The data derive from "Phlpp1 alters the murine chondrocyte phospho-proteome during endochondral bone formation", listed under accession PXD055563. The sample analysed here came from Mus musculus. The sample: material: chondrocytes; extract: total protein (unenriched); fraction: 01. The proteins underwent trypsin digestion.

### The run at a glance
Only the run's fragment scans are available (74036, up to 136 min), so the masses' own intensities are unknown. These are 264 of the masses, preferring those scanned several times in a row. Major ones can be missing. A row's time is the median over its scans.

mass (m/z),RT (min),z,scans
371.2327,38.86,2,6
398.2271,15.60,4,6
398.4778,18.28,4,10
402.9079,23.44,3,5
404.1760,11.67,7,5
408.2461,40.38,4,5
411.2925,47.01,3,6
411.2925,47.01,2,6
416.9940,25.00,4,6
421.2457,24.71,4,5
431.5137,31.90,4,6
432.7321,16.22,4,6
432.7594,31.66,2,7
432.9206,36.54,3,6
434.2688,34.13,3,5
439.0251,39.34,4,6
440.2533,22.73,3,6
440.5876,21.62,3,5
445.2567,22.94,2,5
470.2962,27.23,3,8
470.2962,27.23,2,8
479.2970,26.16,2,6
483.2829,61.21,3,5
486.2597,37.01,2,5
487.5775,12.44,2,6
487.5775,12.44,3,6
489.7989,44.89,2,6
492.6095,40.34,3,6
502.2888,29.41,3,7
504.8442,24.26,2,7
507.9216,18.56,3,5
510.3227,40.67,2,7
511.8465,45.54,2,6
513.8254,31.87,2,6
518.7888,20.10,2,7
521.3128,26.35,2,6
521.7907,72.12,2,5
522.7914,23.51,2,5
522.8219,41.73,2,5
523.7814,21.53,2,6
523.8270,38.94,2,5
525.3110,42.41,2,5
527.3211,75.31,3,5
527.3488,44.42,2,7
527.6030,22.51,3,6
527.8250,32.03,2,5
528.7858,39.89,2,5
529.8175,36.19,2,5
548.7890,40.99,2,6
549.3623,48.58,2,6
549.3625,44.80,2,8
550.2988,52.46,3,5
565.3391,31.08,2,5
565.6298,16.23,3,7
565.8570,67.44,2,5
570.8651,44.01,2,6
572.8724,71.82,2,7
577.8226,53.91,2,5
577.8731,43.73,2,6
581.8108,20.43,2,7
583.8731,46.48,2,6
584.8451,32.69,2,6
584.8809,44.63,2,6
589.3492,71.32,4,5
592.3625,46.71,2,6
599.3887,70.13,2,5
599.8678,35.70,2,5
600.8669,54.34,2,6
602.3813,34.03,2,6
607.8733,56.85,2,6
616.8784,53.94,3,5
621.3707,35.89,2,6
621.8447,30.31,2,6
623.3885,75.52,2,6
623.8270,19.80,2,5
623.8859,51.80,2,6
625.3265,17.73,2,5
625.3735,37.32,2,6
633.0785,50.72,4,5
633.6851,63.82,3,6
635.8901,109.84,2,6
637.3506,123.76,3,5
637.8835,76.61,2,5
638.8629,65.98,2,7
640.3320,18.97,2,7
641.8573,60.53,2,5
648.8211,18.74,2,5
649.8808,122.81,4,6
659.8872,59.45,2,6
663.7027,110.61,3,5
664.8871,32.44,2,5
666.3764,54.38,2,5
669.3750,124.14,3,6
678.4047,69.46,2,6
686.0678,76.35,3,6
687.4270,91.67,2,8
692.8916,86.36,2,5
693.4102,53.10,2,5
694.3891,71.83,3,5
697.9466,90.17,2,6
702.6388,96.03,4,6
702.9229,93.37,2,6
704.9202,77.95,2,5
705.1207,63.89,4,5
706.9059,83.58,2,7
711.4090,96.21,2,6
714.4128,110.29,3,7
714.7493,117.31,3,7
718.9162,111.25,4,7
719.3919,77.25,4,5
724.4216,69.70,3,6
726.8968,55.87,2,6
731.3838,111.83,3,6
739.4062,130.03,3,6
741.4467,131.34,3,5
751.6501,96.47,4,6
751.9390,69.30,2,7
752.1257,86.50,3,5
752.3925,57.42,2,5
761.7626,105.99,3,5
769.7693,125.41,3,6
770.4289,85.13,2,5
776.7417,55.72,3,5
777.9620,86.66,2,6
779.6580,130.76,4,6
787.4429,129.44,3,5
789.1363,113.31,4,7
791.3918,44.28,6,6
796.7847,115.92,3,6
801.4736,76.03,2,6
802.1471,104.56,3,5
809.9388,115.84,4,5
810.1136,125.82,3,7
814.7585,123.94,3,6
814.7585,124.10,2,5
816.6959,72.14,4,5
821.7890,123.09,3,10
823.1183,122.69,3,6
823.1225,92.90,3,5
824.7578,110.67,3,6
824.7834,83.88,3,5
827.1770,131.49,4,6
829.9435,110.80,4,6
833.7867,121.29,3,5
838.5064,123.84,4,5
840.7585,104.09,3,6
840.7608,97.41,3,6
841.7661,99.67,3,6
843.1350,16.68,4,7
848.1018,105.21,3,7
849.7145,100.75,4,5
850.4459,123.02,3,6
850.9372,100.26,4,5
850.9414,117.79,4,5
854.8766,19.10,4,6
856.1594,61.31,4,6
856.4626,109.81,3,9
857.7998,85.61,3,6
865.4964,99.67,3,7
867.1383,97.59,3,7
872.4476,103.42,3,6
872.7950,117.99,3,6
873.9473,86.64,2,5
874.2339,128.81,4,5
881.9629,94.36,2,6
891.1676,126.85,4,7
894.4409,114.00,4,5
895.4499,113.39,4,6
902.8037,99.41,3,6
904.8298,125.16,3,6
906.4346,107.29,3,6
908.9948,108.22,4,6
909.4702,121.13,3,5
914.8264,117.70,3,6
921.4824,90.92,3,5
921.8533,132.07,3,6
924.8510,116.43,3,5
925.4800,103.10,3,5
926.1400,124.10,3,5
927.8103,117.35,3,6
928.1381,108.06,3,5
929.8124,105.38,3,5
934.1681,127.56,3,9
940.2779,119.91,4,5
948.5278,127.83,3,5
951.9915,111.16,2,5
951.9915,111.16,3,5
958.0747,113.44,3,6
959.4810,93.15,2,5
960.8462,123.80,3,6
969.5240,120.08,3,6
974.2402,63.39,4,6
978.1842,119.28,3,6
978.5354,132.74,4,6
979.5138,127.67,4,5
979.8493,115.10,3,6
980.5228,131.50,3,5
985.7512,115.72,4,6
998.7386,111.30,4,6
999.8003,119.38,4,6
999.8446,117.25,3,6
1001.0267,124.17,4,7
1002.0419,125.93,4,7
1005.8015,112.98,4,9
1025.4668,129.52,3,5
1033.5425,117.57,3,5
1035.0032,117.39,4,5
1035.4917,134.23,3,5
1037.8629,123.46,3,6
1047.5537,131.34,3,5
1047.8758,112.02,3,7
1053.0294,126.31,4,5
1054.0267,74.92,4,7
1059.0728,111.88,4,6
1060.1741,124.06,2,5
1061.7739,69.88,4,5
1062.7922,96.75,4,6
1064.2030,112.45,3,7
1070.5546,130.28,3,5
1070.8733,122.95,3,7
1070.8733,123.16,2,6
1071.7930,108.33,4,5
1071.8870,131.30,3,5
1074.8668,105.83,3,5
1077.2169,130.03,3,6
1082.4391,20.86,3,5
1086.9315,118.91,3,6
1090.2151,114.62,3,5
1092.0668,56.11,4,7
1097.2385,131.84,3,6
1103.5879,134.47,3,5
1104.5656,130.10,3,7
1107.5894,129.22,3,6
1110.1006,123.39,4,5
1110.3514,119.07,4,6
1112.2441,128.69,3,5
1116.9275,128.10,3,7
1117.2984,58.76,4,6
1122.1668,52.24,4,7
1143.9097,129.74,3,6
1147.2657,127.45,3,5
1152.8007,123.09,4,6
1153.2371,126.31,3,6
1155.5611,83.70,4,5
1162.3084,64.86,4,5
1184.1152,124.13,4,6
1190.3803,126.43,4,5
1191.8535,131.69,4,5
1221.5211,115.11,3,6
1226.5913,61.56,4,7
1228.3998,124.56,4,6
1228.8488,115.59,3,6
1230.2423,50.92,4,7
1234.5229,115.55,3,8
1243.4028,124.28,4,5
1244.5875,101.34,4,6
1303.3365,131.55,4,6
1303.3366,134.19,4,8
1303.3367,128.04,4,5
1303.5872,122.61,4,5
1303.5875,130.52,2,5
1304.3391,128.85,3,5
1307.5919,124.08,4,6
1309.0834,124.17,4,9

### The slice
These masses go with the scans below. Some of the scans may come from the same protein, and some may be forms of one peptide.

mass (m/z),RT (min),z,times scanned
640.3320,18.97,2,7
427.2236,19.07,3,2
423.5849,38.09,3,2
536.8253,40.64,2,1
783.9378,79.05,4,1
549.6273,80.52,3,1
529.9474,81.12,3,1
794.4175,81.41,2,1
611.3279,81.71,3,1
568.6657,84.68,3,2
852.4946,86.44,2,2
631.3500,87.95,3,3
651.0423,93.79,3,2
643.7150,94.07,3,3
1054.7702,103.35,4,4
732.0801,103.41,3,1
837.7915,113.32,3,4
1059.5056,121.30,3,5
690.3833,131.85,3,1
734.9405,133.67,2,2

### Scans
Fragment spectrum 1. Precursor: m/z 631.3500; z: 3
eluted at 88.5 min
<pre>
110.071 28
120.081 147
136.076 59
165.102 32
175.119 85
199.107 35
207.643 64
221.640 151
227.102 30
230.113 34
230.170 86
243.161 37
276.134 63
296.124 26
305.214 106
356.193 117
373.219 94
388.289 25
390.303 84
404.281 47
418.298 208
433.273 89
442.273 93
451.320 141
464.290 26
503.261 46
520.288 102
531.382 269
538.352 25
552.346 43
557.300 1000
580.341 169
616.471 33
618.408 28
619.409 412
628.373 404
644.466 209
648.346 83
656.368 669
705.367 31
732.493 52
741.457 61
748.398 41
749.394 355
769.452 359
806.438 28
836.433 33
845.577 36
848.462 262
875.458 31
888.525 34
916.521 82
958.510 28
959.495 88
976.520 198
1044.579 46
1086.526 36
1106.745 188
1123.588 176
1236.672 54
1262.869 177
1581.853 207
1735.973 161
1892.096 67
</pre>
Leading candidate: [TMTpro]-HDVLFQVTQFPTR
Probability: 99%
Protein: Chondroitin sulfate proteoglycan 4 (Cspg4, Q8VHY0)
Ions assigned: 557.300 b2 | 656.368 b3 | 628.373 a3 | 769.452 b4 | 749.394 y6 | 848.462 y7 | 976.520 y8 | 1123.588 y9 | 221.640 b1^2 | 120.081 imm. F | 356.193 y3-NH3 | 305.214 tag ion | 520.288 y4 | 373.219 y3 | 442.273 b1 | 959.495 y8-NH3 | 175.119 y1 | 648.346 y5 | 916.521 b5 | 276.134 int. FQ | 741.457 a4 | 1236.672 y10 | 1044.579 b6 | 503.261 y4-NH3 | 199.107 int. PT | 888.525 a5 | 230.113 int. TQ | 958.510 y8-H2O | 110.071 imm. H

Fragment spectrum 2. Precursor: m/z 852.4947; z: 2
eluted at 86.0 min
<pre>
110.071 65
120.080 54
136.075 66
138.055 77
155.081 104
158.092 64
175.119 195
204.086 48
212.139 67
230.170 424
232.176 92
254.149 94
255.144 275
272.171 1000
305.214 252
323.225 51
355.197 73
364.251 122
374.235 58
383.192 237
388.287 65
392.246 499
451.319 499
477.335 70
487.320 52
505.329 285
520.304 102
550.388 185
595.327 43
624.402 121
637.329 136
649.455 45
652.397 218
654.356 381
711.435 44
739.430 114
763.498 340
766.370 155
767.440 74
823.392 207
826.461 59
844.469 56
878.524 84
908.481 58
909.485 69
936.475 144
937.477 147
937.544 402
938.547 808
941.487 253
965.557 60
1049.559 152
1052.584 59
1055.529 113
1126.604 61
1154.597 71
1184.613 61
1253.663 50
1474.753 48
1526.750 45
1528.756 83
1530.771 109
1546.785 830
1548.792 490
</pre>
Leading candidate: [TMTpro]-SLFSSN[Deamidated]GGVVK[TMTpro]
Probability: 99%
Protein: Polypyrimidine tract-binding protein 1 (Ptbp1, P17225)
Ions assigned: 451.319 y1 | 392.246 b1 | 763.498 y5 | 505.329 b2 | 941.487 b6 | 305.214 tag ion | 652.397 b3 | 550.388 y2 | 364.251 a1 | 624.402 a3 | 739.430 b4 | 1055.529 b8 | 878.524 y6 | 1154.597 b9 | 477.335 a2 | 1126.604 a9 | 965.557 y7 | 826.461 b5 | 1052.584 y8 | 120.080 imm. F | 487.320 b2-H2O | 1253.663 b10 | 649.455 y3 | 711.435 a4

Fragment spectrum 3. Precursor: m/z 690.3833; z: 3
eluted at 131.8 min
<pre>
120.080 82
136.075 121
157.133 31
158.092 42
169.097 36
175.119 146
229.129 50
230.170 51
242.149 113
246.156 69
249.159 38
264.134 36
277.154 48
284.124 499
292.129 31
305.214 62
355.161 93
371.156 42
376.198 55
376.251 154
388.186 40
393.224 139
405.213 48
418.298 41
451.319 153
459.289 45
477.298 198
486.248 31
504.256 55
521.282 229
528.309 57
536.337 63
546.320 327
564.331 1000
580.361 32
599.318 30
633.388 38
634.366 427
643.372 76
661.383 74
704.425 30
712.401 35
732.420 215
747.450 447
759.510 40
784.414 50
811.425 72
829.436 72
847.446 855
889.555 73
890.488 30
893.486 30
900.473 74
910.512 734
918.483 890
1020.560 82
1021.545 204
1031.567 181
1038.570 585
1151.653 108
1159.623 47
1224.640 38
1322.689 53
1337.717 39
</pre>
Leading candidate: [TMTpro]-ATSPADALQYLLQFAR
Probability: 99%
Protein: Integrator complex subunit 4 (Ints4, Q8CIM8)
Ions assigned: 564.331 b3 | 918.483 b7 | 847.446 b6 | 910.512 y7 | 1038.570 y8 | 284.124 int. PAD | 747.450 y6 | 634.366 y5 | 546.320 b3-H2O | 521.282 y4 | 732.420 b5 | 1021.545 y8-NH3 | 477.298 b2 | 1031.567 b8 | 376.251 b1 | 175.119 y1 | 393.224 y3 | 136.075 imm. Y | 242.149 int. LQ | 1151.653 y9 | 355.161 int. PADA | 120.080 imm. F | 643.372 b4-H2O | 900.473 b7-H2O | 661.383 b4 | 829.436 b6-H2O | 246.156 y2 | 536.337 a3 | 305.214 tag ion | 376.198 y3-NH3 | 504.256 y4-NH3 | 1322.689 b10 | 229.129 y2-NH3 | 405.213 int. LQY | 277.154 int. YL | 1159.623 b9 | 459.289 b2-H2O | 158.092 y1-NH3 | 371.156 int. SPAD | 1337.717 y11 | 633.388 a4 | 249.159 int. YL-CO | 264.134 int. QY-CO | 169.097 int. PA | 292.129 int. QY | 704.425 a5 | 893.486 y7-NH3 | 890.488 a7

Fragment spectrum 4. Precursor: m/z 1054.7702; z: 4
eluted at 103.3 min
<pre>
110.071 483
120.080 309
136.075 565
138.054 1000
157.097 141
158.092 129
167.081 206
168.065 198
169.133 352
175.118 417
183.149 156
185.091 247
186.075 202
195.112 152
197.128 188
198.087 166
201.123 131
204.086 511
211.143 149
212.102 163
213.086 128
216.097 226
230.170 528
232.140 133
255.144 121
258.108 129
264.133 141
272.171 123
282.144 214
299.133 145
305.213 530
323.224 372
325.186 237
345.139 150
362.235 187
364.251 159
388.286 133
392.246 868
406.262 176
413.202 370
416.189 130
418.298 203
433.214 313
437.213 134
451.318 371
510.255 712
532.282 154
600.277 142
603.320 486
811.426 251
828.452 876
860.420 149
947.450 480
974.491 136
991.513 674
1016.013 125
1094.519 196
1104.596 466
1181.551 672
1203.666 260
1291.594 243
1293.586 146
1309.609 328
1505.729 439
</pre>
Leading candidate: [TMTpro]-SPPNAGYLVMVSHGASAEEPPSLDPVQSFSQEAVNSGR
Probability: 90%
Protein: Chondroitin sulfate proteoglycan 4 (Cspg4, Q8VHY0)
Ions assigned: 828.452 b6 | 392.246 b1 | 510.255 int. PPSLD | 991.513 b7 | 1181.551 y11 | 136.075 imm. Y | 305.213 tag ion | 603.320 y6 | 110.071 imm. H | 947.450 y9 | 1104.596 b8 | 1505.729 y14 | 175.118 y1 | 413.202 int. PSLD | 169.133 int. PV-CO | 1309.609 y12 | 433.214 y4 | 120.080 imm. F | 1203.666 b9 | 811.426 b6-NH3 | 185.091 int. PS | 1291.594 y12-H2O | 325.186 int. PVQ | 216.097 int. QS | 282.144 int. PPS | 167.081 int. PS-H2O | 1094.519 y10 | 197.128 int. PV | 198.087 int. QS-H2O | 212.102 int. PN | 364.251 a1 | 532.282 y5 | 195.112 int. PP | 345.139 int. SQE | 860.420 y8 | 600.277 int. PPNAGY | 264.133 int. PPS-H2O | 157.097 int. PS-CO | 974.491 b7-NH3 | 437.213 int. PPNAG | 232.140 y2 | 201.123 int. SL | 416.189 y4-NH3 | 258.108 int. QE | 158.092 y1-NH3 | 213.086 int. DP

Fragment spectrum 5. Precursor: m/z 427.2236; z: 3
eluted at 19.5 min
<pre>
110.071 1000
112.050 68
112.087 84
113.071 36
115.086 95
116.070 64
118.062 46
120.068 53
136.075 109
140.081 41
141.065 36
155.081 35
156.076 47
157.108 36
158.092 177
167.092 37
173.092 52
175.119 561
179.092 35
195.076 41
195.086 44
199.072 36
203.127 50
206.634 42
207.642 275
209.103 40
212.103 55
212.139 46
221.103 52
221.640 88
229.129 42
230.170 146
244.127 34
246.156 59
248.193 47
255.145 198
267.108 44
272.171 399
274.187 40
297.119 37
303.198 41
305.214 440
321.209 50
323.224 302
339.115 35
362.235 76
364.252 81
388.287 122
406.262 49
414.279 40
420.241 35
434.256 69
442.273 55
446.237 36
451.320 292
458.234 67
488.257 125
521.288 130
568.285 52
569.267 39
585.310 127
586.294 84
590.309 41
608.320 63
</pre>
Leading candidate: [TMTpro]-TDSSPNQAR
Probability: 99%
Protein: Polypyrimidine tract-binding protein 1 (Ptbp1, P17225)
Ions assigned: 175.119 y1 | 305.214 tag ion | 158.092 y1-NH3 | 521.288 b2 | 585.310 y5 | 488.257 y4 | 112.087 imm. R-NH3 | 608.320 b3 | 246.156 y2 | 568.285 y5-NH3 | 406.262 b1 | 229.129 y2-NH3 | 590.309 b3-H2O | 157.108 y1-H2O

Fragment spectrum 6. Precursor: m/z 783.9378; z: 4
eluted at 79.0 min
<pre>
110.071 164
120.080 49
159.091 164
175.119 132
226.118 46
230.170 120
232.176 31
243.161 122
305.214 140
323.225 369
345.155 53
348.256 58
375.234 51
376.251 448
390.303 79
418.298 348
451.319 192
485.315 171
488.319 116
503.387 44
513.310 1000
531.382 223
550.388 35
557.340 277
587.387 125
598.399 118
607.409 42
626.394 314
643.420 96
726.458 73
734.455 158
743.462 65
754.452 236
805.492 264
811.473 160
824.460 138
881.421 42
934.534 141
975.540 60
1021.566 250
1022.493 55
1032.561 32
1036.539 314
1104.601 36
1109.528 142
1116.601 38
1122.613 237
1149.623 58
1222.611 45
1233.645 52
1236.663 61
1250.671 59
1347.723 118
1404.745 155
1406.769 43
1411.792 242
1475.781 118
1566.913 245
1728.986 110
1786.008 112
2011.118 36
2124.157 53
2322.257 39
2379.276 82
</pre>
Leading candidate: [TMTpro]-FRAHLQGPTGTSVAGPQTSEAFVITVR as its M+1 isotope
Probability: 90%
Protein: Chondroitin sulfate proteoglycan 4 (Cspg4, Q8VHY0)
Ions assigned: 805.492 y7 | 1021.566 y9 | 1122.613 y10 | 110.071 imm. H | 734.455 y6 | 1404.745 y13 | 934.534 y8 | 305.214 tag ion | 175.119 y1 | 587.387 y5 | 1347.723 y12 | 1475.781 y14 | 488.319 y4 | 1250.671 y11 | 1233.645 y11-NH3 | 375.234 y3 | 120.080 imm. F | 226.118 int. AGP | 1104.601 y10-H2O

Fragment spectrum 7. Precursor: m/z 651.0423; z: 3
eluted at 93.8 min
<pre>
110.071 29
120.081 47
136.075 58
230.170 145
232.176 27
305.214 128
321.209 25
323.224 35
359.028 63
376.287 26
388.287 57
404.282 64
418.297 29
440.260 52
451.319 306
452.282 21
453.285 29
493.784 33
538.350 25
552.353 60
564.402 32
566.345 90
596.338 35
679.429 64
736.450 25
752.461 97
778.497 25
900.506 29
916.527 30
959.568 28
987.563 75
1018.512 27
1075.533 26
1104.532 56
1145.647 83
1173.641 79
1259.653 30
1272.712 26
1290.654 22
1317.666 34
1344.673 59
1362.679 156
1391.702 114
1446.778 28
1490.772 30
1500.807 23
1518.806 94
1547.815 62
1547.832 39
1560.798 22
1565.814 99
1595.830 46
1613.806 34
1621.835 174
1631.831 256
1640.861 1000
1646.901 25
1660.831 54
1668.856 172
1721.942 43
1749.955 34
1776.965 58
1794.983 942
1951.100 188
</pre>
Leading candidate: [TMTpro]-VTGTLQFGELQK[TMTpro] and a sodium ion in place of a proton (+21.982 Da), position not fixed by the fragments
Probability: 35%
Alternatives: [TMTpro]-VM[Oxidation]DFFRRIDK[TMTpro] (confidence 5%); anything else (confidence 60%)
Protein: Chondroitin sulfate proteoglycan 4 (Cspg4, Q8VHY0), if the peptide is right
Ions assigned under the best match: 451.319 y1 | 1951.100 precursor | 305.214 tag ion | 404.282 b1 | 120.081 imm. F | 1547.832 y11 | 1259.653 b9 | 900.506 y5 | 1446.778 y10 | 376.287 a1 | 1500.807 b11

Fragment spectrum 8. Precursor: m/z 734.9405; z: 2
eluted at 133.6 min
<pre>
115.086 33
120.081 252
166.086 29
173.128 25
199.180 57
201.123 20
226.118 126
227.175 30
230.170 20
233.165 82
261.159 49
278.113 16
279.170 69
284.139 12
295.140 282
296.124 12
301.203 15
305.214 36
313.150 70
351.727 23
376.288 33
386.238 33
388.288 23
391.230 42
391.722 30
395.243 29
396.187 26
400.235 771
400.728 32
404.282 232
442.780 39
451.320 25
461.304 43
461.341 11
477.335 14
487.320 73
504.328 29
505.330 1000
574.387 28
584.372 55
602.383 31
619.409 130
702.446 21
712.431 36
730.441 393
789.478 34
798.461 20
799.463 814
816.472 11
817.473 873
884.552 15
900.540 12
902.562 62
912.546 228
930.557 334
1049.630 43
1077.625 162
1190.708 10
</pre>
Leading candidate: [TMTpro]-VTPQSLFILF
Probability: 99%
Protein: Polypyrimidine tract-binding protein 1 (Ptbp1, P17225)
Ions assigned: 505.330 b2 | 817.473 b5 | 799.463 b5-H2O | 730.441 b4 | 930.557 b6 | 295.140 int. PQS-H2O | 120.081 imm. F | 404.282 b1 | 912.546 b6-H2O | 1077.625 b7 | 226.118 int. PQ | 487.320 b2-H2O | 313.150 int. PQS | 279.170 y2 | 902.562 a6 | 199.180 int. IL-CO | 584.372 b3-H2O | 261.159 y2-H2O | 1049.630 a7 | 712.431 b4-H2O | 305.214 tag ion | 789.478 a5 | 376.288 a1 | 602.383 b3 | 227.175 int. IL | 166.086 y1 | 574.387 a3 | 173.128 int. SL-CO | 702.446 a4 | 201.123 int. SL | 477.335 a2 | 1190.708 b8

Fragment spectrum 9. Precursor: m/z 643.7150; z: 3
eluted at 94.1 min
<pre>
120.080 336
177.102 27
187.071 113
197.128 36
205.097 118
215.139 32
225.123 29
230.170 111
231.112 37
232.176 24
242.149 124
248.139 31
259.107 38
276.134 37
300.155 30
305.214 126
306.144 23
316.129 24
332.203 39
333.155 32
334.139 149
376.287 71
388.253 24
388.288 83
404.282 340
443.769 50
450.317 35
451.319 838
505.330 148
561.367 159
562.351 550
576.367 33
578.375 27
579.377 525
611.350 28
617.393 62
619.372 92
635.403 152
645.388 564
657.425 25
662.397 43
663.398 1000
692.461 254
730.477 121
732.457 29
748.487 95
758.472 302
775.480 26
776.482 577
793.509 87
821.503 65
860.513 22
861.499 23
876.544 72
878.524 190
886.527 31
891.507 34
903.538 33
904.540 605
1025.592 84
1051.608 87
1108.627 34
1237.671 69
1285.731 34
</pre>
Leading candidate: [TMTpro]-VTGTLQFGELQK[TMTpro]
Probability: 99%
Protein: Chondroitin sulfate proteoglycan 4 (Cspg4, Q8VHY0)
Ions assigned: 663.398 b4 | 451.319 y1 | 904.540 b6 | 776.482 b5 | 645.388 b4-H2O | 562.351 b3 | 579.377 y2 | 404.282 b1 | 120.080 imm. F | 758.472 b5-H2O | 692.461 y3 | 878.524 y5 | 561.367 y2-H2O | 635.403 a4 | 334.139 int. FGE | 505.330 b2 | 305.214 tag ion | 242.149 int. LQ | 205.097 int. FG | 187.071 int. GE | 748.487 a5 | 1051.608 b7 | 1025.592 y6 | 876.544 a6 | 376.287 a1 | 1237.671 b9 | 821.503 y4 | 276.134 int. QF | 197.128 int. TL-H2O | 1108.627 b8 | 215.139 int. TL | 333.155 int. QFG | 886.527 b6-H2O | 248.139 int. QF-CO | 300.155 int. GEL | 177.102 int. FG-CO | 316.129 int. FGE-H2O | 861.499 y5-NH3 | 860.513 y5-H2O

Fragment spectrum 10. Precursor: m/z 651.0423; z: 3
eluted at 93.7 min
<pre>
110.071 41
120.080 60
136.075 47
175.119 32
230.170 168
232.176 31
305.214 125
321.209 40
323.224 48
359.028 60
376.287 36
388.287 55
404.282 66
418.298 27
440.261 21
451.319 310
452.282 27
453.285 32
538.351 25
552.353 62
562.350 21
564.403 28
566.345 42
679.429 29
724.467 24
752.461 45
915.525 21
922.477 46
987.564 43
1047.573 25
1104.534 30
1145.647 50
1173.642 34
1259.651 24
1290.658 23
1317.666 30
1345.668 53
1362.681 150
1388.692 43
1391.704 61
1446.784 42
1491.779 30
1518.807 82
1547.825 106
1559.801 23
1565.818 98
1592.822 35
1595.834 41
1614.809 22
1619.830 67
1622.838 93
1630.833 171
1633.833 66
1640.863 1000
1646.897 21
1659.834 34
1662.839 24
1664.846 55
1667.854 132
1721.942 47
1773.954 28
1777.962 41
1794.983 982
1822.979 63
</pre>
Leading candidate: [TMTpro]-VTGTLQFGELQK[TMTpro] with a sodium ion in place of a proton (+21.982 Da) (unlocalised)
Probability: 40%
Alternatives: anything else (confidence 60%)
Protein: Chondroitin sulfate proteoglycan 4 (Cspg4, Q8VHY0), if the peptide is right
Ions assigned: 451.319 y1 | 305.214 tag ion | 1547.825 y11 | 404.282 b1 | 120.080 imm. F | 1446.784 y10 | 376.287 a1 | 1047.573 y6 | 1259.651 b9 | 562.350 b3

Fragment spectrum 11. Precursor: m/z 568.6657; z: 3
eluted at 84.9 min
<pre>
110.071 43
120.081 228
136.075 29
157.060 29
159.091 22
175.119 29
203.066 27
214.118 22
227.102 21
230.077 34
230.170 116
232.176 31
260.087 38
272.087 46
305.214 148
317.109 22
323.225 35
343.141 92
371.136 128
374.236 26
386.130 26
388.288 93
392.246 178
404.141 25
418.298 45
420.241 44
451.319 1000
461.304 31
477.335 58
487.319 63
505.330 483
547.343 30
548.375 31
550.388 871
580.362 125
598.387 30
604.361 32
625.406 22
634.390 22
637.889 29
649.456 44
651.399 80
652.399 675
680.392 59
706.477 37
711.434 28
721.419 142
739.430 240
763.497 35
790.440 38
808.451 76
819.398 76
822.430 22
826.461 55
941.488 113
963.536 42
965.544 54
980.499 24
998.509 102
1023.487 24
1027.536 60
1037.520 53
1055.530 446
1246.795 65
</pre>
The same neutral mass as scan 2, in a different charge state. Shared peaks include scan 2's b4, b5, b6, b8, y1, y2, y3 and y5.
Leading candidate: [TMTpro]-SLFSSN[Deamidated]GGVVK[TMTpro]
Probability: 99%
Protein: Polypyrimidine tract-binding protein 1 (Ptbp1, P17225)
Ions assigned: 451.319 y1 | 550.388 y2 | 652.399 b3 | 505.330 b2 | 1055.530 b8 | 739.430 b4 | 120.081 imm. F | 392.246 b1 | 305.214 tag ion | 721.419 b4-H2O | 941.488 b6 | 998.509 b7 | 808.451 b5-H2O | 487.319 b2-H2O | 1027.536 a8 | 477.335 a2 | 826.461 b5 | 1037.520 b8-H2O | 649.456 y3 | 260.087 int. SN[Deamidated]G | 706.477 y4 | 763.497 y5 | 230.077 int. N[Deamidated]GG | 711.434 a4 | 203.066 int. SN[Deamidated] | 980.499 b7-H2O | 214.118 int. GGV | 634.390 b3-H2O | 317.109 int. SN[Deamidated]GG

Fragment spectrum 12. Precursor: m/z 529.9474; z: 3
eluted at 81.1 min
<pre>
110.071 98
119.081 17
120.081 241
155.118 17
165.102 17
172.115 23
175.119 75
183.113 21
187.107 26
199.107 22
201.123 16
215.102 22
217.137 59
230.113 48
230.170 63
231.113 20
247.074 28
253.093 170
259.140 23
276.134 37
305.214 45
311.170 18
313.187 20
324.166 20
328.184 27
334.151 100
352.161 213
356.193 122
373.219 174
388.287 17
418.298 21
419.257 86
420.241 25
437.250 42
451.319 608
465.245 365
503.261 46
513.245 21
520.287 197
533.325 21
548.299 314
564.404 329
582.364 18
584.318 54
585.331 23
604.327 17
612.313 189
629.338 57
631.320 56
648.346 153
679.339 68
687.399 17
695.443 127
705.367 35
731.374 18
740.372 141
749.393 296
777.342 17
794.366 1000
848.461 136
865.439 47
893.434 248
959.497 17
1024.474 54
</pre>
Relative to scan 1, this peptide measures about 304.21 Da lighter. Shared peaks include that scan's y1, y3, y4, y5, y6 and y7. Shifted by that mass: that scan's b2 to 253.093, b3 to 352.161, b4 to 465.245, b5 to 612.313, b6 to 740.372.
Leading candidate: HDVLFQVTQFPTR
Probability: 99%
Protein: Chondroitin sulfate proteoglycan 4 (Cspg4, Q8VHY0)
Ions assigned: 465.245 b4 | 749.393 y6 | 120.081 imm. F | 352.161 b3 | 520.287 y4 | 612.313 b5 | 373.219 y3 | 253.093 b2 | 648.346 y5 | 740.372 b6 | 848.461 y7 | 356.193 y3-NH3 | 334.151 b3-H2O | 110.071 imm. H | 175.119 y1 | 631.320 y5-NH3 | 584.318 a5 | 230.113 int. TQ | 503.261 y4-NH3 | 437.250 a4 | 276.134 int. FQ | 328.184 int. DVL | 187.107 int. DV-CO | 259.140 y2-NH3 | 215.102 int. DV | 199.107 int. PT | 183.113 int. VT-H2O | 324.166 a3 | 959.497 y8-NH3 | 201.123 int. VT

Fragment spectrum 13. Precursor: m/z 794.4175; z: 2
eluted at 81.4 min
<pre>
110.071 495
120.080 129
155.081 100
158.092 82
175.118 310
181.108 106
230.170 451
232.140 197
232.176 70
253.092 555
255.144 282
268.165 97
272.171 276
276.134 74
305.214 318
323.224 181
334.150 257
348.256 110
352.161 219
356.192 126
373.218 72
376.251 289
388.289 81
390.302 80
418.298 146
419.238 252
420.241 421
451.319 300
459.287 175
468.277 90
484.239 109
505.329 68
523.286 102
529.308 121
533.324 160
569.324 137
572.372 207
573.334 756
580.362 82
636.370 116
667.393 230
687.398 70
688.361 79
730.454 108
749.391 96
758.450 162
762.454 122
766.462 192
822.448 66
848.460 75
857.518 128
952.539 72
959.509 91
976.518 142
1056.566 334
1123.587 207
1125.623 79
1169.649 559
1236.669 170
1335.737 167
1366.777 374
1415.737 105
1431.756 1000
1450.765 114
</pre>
The same neutral mass as scan 12, in a different charge state and at about the same time. Shared peaks include that scan's b2, b3, y1, y3, y6 and y7.
Leading candidate: HDVLFQVTQFPTR
Probability: 98%
Protein: Chondroitin sulfate proteoglycan 4 (Cspg4, Q8VHY0)
Ions assigned: 253.092 b2 | 110.071 imm. H | 175.118 y1 | 334.150 b3-H2O | 352.161 b3 | 1123.587 y9 | 1236.669 y10 | 1335.737 y11 | 976.518 y8 | 120.080 imm. F | 356.192 y3-NH3 | 1450.765 y12 | 749.391 y6 | 158.092 y1-NH3 | 848.460 y7 | 373.218 y3

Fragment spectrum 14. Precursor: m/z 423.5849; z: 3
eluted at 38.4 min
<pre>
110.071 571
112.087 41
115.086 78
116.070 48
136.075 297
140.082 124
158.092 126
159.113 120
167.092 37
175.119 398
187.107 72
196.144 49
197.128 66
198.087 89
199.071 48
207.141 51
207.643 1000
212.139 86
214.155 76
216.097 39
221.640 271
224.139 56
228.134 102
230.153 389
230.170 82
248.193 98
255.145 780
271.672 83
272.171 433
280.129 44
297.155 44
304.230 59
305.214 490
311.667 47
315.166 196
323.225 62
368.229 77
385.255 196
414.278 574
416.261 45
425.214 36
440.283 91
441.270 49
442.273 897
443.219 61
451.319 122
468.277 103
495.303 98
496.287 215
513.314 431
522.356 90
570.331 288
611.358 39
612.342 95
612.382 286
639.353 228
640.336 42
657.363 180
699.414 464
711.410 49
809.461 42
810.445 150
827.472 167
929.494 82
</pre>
Leading candidate: [TMTpro]-HQSVQLPR
Probability: 99%
Protein: Polypyrimidine tract-binding protein 1 (Ptbp1, P17225)
Ions assigned: 442.273 b1 | 255.145 y2-NH3 | 414.278 a1 | 110.071 imm. H | 305.214 tag ion | 699.414 y6 | 272.171 y2 | 513.314 y4 | 175.119 y1 | 570.331 b2 | 612.382 y5 | 221.640 b1^2 | 639.353 b3-H2O | 496.287 y4-NH3 | 385.255 y3 | 315.166 int. QSV | 657.363 b3 | 827.472 y7 | 810.445 y7-NH3 | 158.092 y1-NH3 | 159.113 int. SV-CO | 228.134 int. VQ | 495.303 y4-H2O | 198.087 int. QS-H2O | 368.229 y3-NH3 | 187.107 int. SV | 297.155 int. QSV-H2O | 809.461 y7-H2O | 640.336 b3-NH3 | 112.087 imm. R-NH3 | 216.097 int. QS

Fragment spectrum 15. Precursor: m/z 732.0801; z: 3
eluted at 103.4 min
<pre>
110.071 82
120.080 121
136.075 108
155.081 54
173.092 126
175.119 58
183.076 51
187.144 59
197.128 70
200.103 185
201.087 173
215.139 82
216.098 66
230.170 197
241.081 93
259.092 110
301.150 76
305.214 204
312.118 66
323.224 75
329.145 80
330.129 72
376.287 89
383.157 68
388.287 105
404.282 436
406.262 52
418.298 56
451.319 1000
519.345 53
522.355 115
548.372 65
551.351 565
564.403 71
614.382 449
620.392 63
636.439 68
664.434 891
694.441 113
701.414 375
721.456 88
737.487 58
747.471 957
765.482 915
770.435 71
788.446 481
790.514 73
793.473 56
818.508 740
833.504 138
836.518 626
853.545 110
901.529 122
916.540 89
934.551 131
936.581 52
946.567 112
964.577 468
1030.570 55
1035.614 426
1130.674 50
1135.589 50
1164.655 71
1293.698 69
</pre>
Leading candidate: [TMTpro]-VFLTAQAEELSSYK[TMTpro]
Probability: 99%
Protein: Sorting nexin-7 (Snx7, Q9CY18)
Ions assigned: 451.319 y1 | 747.471 b4-H2O | 765.482 b4 | 664.434 b3 | 818.508 b5-H2O | 836.518 b5 | 551.351 b2 | 788.446 y4 | 964.577 b6 | 614.382 y2 | 404.282 b1 | 1035.614 b7 | 701.414 y3 | 305.214 tag ion | 200.103 int. AQ | 201.087 int. AE | 173.092 int. TA | 901.529 y5 | 120.080 imm. F | 946.567 b6-H2O | 259.092 int. EE | 136.075 imm. Y | 241.081 int. EE-H2O | 376.287 a1 | 215.139 int. LT | 329.145 int. QAE | 301.150 int. TAQ | 330.129 int. AEE | 1164.655 b8 | 770.435 y4-H2O | 197.128 int. LT-H2O | 1293.698 b9 | 636.439 a3 | 312.118 int. AEE-H2O | 187.144 int. LT-CO | 737.487 a4 | 1030.570 y6 | 155.081 int. TA-H2O | 936.581 a6 | 183.076 int. AE-H2O

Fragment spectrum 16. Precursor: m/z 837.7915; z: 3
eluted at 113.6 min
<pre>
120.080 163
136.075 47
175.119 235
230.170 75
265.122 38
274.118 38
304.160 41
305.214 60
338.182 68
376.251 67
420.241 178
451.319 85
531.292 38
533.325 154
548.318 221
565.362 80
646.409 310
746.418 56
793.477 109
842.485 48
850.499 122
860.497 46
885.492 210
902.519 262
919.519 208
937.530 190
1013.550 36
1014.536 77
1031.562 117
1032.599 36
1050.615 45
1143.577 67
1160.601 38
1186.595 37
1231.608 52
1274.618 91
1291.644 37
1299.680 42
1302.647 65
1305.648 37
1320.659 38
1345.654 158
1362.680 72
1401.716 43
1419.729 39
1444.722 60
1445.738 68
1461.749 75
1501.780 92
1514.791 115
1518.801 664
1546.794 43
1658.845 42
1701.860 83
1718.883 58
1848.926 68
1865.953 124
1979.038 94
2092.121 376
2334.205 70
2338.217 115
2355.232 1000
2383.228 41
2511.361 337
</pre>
Leading candidate: [TMTpro]-DLLFGSIVAMEEPTRPIYR
Probability: 99%
Protein: Chondroitin sulfate proteoglycan 4 (Cspg4, Q8VHY0)
Ions assigned: 2092.121 y18 | 2511.361 precursor | 646.409 b3 | 902.519 y7 | 175.119 y1 | 548.318 y4 | 885.492 y7-NH3 | 919.519 b6-H2O | 937.530 b6 | 420.241 b1 | 120.080 imm. F | 1345.654 y11-NH3 | 533.325 b2 | 1865.953 y16 | 850.499 b5 | 1031.562 y8 | 793.477 b4 | 1979.038 y17 | 1274.618 y10-NH3 | 1701.860 y15-NH3 | 1014.536 y8-NH3 | 1461.749 y12 | 1362.680 y11 | 1848.926 y16-NH3 | 338.182 y2 | 1143.577 y9-NH3 | 1444.722 y12-NH3 | 305.214 tag ion | 1718.883 y15 | 136.075 imm. Y | 1050.615 b7 | 1160.601 y9 | 531.292 y4-NH3 | 1291.644 y10 | 1013.550 y8-H2O | 1032.599 b7-H2O

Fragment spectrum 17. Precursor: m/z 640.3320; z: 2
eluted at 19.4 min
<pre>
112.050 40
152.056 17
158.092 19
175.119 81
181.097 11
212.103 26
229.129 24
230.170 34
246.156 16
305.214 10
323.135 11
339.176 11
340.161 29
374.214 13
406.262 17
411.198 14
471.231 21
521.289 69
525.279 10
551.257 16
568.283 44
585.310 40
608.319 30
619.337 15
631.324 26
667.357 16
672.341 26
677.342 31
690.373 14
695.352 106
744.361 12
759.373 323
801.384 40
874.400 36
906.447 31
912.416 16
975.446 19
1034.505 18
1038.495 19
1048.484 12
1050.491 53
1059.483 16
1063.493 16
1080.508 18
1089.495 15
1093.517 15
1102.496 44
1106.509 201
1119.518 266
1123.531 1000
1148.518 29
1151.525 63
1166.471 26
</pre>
Same neutral mass as scan 5, in a different charge state and at about the same time. Recurring here: scan 5's b1, b2, b3, y1, y2 and y5.
Leading candidate: [TMTpro]-TDSSPNQAR
Probability: 99%
Protein: Polypyrimidine tract-binding protein 1 (Ptbp1, P17225)
Ions assigned: 759.373 y7 | 695.352 b4 | 175.119 y1 | 521.289 b2 | 568.283 y5-NH3 | 585.310 y5 | 874.400 y8 | 677.342 b4-H2O | 906.447 b6 | 608.319 b3 | 340.161 int. PNQ | 672.341 y6 | 631.324 precursor-H2O^2 | 229.129 y2-NH3 | 471.231 y4-NH3 | 158.092 y1-NH3 | 1034.505 b7 | 406.262 b1 | 246.156 y2 | 667.357 a4 | 411.198 int. PNQA | 374.214 y3 | 305.214 tag ion

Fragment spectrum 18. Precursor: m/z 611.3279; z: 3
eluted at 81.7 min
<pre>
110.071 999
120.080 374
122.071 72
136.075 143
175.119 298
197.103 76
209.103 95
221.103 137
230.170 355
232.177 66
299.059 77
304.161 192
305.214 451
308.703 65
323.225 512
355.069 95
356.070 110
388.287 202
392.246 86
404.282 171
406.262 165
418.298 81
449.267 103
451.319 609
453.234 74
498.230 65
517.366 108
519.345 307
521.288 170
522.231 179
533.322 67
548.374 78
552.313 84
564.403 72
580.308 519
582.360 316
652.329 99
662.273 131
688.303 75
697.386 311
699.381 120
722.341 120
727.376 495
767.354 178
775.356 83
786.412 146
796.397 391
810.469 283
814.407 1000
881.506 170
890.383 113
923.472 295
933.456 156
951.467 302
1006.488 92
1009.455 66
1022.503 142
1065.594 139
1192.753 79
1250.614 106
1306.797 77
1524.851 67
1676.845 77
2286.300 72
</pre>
Leading candidate: [TMTpro]-SGMFSHALDMK[TMTpro]
Probability: 99%
Protein: Acetyl-coenzyme A transporter 1 (Slc33a1, Q99J27)
Ions assigned: 814.407 b5 | 110.071 imm. H | 451.319 y1 | 580.308 b3 | 727.376 b4 | 305.214 tag ion | 796.397 b5-H2O | 120.080 imm. F | 582.360 y2 | 697.386 y3 | 951.467 b6 | 923.472 a6 | 810.469 y4 | 881.506 y5 | 933.456 b6-H2O | 786.412 a5 | 1022.503 b7 | 699.381 a4 | 1250.614 b9 | 449.267 b2 | 209.103 int. HA | 392.246 b1 | 552.313 a3

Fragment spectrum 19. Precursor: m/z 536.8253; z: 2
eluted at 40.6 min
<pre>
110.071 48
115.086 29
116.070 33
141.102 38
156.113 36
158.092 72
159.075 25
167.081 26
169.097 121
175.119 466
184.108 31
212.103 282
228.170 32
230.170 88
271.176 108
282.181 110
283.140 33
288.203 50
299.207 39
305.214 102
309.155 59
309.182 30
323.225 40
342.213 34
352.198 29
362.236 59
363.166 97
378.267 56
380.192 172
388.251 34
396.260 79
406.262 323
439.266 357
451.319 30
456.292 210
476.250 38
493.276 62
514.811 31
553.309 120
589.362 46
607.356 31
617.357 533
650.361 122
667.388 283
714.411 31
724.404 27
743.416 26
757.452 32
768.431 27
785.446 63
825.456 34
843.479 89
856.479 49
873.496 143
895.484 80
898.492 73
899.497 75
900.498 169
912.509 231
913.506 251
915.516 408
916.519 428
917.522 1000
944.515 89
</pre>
Leading candidate: [TMTpro]-TPNPALR
Probability: 98%
Protein: Chondroitin sulfate proteoglycan 4 (Cspg4, Q8VHY0)
Ions assigned: 617.357 b3 | 175.119 y1 | 439.266 y4-NH3 | 406.262 b1 | 667.388 y6 | 456.292 y4 | 380.192 int. PNPA | 650.361 y6-NH3 | 553.309 y5-NH3 | 282.181 int. PAL | 271.176 y2-NH3 | 305.214 tag ion | 158.092 y1-NH3 | 785.446 b5 | 493.276 int. PNPAL | 309.155 int. PNP | 378.267 a1 | 288.203 y2 | 589.362 a3 | 342.213 y3-NH3 | 283.140 int. NPA | 757.452 a5 | 714.411 b4

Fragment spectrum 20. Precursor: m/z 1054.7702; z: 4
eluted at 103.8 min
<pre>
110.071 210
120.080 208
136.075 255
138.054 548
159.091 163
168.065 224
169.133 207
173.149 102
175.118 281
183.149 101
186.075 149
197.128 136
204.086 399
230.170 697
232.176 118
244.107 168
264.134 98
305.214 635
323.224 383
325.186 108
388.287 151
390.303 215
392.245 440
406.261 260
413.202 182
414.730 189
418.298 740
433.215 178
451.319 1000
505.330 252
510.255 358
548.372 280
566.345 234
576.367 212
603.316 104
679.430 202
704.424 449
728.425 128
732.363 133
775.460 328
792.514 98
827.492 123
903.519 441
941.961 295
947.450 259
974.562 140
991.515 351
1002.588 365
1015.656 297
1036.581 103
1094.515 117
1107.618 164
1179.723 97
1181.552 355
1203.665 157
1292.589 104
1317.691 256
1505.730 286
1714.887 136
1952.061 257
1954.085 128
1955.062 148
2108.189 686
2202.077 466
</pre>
Same precursor as scan 4. The peaks in common include that scan's b9, y1, y4, y6, y9, y10, y11 and y14.
Leading candidate: [TMTpro]-SPPNAGYLVMVSHGASAEEPPSLDPVQSFSQEAVNSGR
Probability: 90%
Protein: Chondroitin sulfate proteoglycan 4 (Cspg4, Q8VHY0)
Ions assigned: 305.214 tag ion | 2202.077 b19 | 392.245 b1 | 510.255 int. PPSLD | 1181.552 y11 | 991.515 b7 | 1505.730 y14 | 175.118 y1 | 947.450 y9 | 1317.691 b10-NH3 | 136.075 imm. Y | 110.071 imm. H | 120.080 imm. F | 413.202 int. PSLD | 433.215 y4 | 1203.665 b9 | 1714.887 b14 | 732.363 y7 | 1094.515 y10 | 325.186 int. PVQ | 1292.589 y12-NH3 | 603.316 y6

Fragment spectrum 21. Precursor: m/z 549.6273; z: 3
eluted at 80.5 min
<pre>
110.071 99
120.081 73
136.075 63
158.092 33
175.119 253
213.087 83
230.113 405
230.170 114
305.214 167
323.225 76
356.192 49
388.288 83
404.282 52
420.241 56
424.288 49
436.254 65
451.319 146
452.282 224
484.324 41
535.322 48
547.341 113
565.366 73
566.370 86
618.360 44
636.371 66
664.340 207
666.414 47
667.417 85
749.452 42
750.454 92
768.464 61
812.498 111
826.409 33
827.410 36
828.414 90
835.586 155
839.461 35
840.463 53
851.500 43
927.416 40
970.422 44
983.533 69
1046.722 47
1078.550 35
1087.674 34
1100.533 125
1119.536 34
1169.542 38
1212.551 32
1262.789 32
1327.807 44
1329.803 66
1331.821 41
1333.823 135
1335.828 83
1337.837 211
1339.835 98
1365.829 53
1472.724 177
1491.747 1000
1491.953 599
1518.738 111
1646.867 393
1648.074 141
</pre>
Leading candidate: [TMTpro]-LEISVDQYPTR with a sodium ion in place of a proton (+21.982 Da); the site is not settled
Probability: 25%
Alternatives: anything else (confidence 75%)
Protein: Chondroitin sulfate proteoglycan 4 (Cspg4, Q8VHY0), if the peptide is right
Ions assigned: 1646.867 precursor | 175.119 y1 | 664.340 y5 | 305.214 tag ion | 1100.533 y9 | 547.341 b2 | 983.533 b6 | 136.075 imm. Y | 356.192 y3-NH3 | 970.422 y8-NH3 | 158.092 y1-NH3 | 1212.551 y10-NH3

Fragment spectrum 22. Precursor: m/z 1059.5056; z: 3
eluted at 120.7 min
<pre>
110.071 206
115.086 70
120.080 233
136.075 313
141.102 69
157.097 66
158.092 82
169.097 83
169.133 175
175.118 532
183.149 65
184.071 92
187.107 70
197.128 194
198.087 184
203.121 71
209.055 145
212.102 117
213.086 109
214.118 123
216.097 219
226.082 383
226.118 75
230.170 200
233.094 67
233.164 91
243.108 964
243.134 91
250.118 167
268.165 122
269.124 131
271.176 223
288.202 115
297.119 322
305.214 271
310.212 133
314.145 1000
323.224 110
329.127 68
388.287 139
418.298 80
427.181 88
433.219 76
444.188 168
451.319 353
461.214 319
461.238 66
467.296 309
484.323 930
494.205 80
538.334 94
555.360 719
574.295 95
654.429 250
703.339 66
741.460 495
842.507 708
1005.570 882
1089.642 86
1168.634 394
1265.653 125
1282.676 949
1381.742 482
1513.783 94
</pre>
Leading candidate: NQAFIEMNTEEAANTMVNYYTSVAPVLR
Probability: 99%
Protein: Polypyrimidine tract-binding protein 1 (Ptbp1, P17225)
Ions assigned: 314.145 b3 | 243.108 b2 | 1282.676 y11 | 484.323 y4 | 1005.570 y9 | 555.360 y5 | 842.507 y8 | 175.118 y1 | 741.460 y7 | 1381.742 y12 | 1168.634 y10 | 226.082 b2-NH3 | 297.119 b3-NH3 | 461.214 b4 | 136.075 imm. Y | 467.296 y4-NH3 | 654.429 y6 | 120.080 imm. F | 271.176 y2-NH3 | 216.097 int. NT | 197.128 int. PV | 198.087 int. NT-H2O | 169.133 int. PV-CO | 444.188 b4-NH3 | 310.212 int. PVL | 1265.653 y11-NH3 | 214.118 int. VN | 268.165 int. VAP | 288.202 y2 | 574.295 b5 | 538.334 y5-NH3 | 243.134 int. IE | 169.097 int. AP | 158.092 y1-NH3 | 433.219 a4 | 187.107 int. SV | 141.102 int. AP-CO | 233.094 int. TM | 461.238 int. AFIE | 703.339 b6

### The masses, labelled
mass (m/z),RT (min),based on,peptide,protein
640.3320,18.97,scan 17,[TMTpro]-TDSSPNQAR,Ptbp1
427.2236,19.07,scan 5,[TMTpro]-TDSSPNQAR,Ptbp1
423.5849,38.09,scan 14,[TMTpro]-HQSVQLPR,Ptbp1
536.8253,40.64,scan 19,[TMTpro]-TPNPALR,Cspg4
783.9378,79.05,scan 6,[TMTpro]-FRAHLQGPTGTSVAGPQTSEAFVITVR as its M+1 isotope,Cspg4
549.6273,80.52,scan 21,"[TMTpro]-LEISVDQYPTR plus a sodium ion in place of a proton (+21.982 Da), site not determined (only a guess)","Cspg4, if the peptide is right"
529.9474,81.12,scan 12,HDVLFQVTQFPTR,Cspg4
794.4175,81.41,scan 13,HDVLFQVTQFPTR,Cspg4
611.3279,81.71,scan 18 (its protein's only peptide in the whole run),[TMTpro]-SGMFSHALDMK[TMTpro],Slc33a1 (rests on one peptide)
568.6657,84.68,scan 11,[TMTpro]-SLFSSN[Deamidated]GGVVK[TMTpro],Ptbp1
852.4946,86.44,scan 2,[TMTpro]-SLFSSN[Deamidated]GGVVK[TMTpro],Ptbp1
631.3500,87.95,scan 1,[TMTpro]-HDVLFQVTQFPTR,Cspg4
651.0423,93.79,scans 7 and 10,[TMTpro]-VTGTLQFGELQK[TMTpro] + a sodium ion in place of a proton (+21.982 Da) (site open) (only a guess),"Cspg4, if the peptide is right"
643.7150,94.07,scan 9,[TMTpro]-VTGTLQFGELQK[TMTpro],Cspg4
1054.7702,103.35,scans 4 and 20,[TMTpro]-SPPNAGYLVMVSHGASAEEPPSLDPVQSFSQEAVNSGR,Cspg4
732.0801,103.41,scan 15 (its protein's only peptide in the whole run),[TMTpro]-VFLTAQAEELSSYK[TMTpro],Snx7 (rests on one peptide)
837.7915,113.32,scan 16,[TMTpro]-DLLFGSIVAMEEPTRPIYR,Cspg4
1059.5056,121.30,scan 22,NQAFIEMNTEEAANTMVNYYTSVAPVLR,Ptbp1
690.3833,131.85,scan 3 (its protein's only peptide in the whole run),[TMTpro]-ATSPADALQYLLQFAR,Ints4 (rests on one peptide)
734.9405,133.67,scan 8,[TMTpro]-VTPQSLFILF,Ptbp1

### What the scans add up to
- Scans 1, 4, 6, 9, 12, 13, 16, 19 and 20: 6 peptides of Chondroitin sulfate proteoglycan 4 (Cspg4, Q8VHY0). These scans cover residues 704-715, 1067-1085, 1285-1322, 1750-1762, 1805-1831 and 2315-2321 of its 2327 residues. Scans 7, 10 and 21 may belong here too.
- Scans 2, 5, 8, 11, 14, 17 and 22: 5 peptides of Polypyrimidine tract-binding protein 1 (Ptbp1, P17225). These scans cover residues 94-121, 137-145, 373-382, 435-442 and 496-506 of its 555 residues.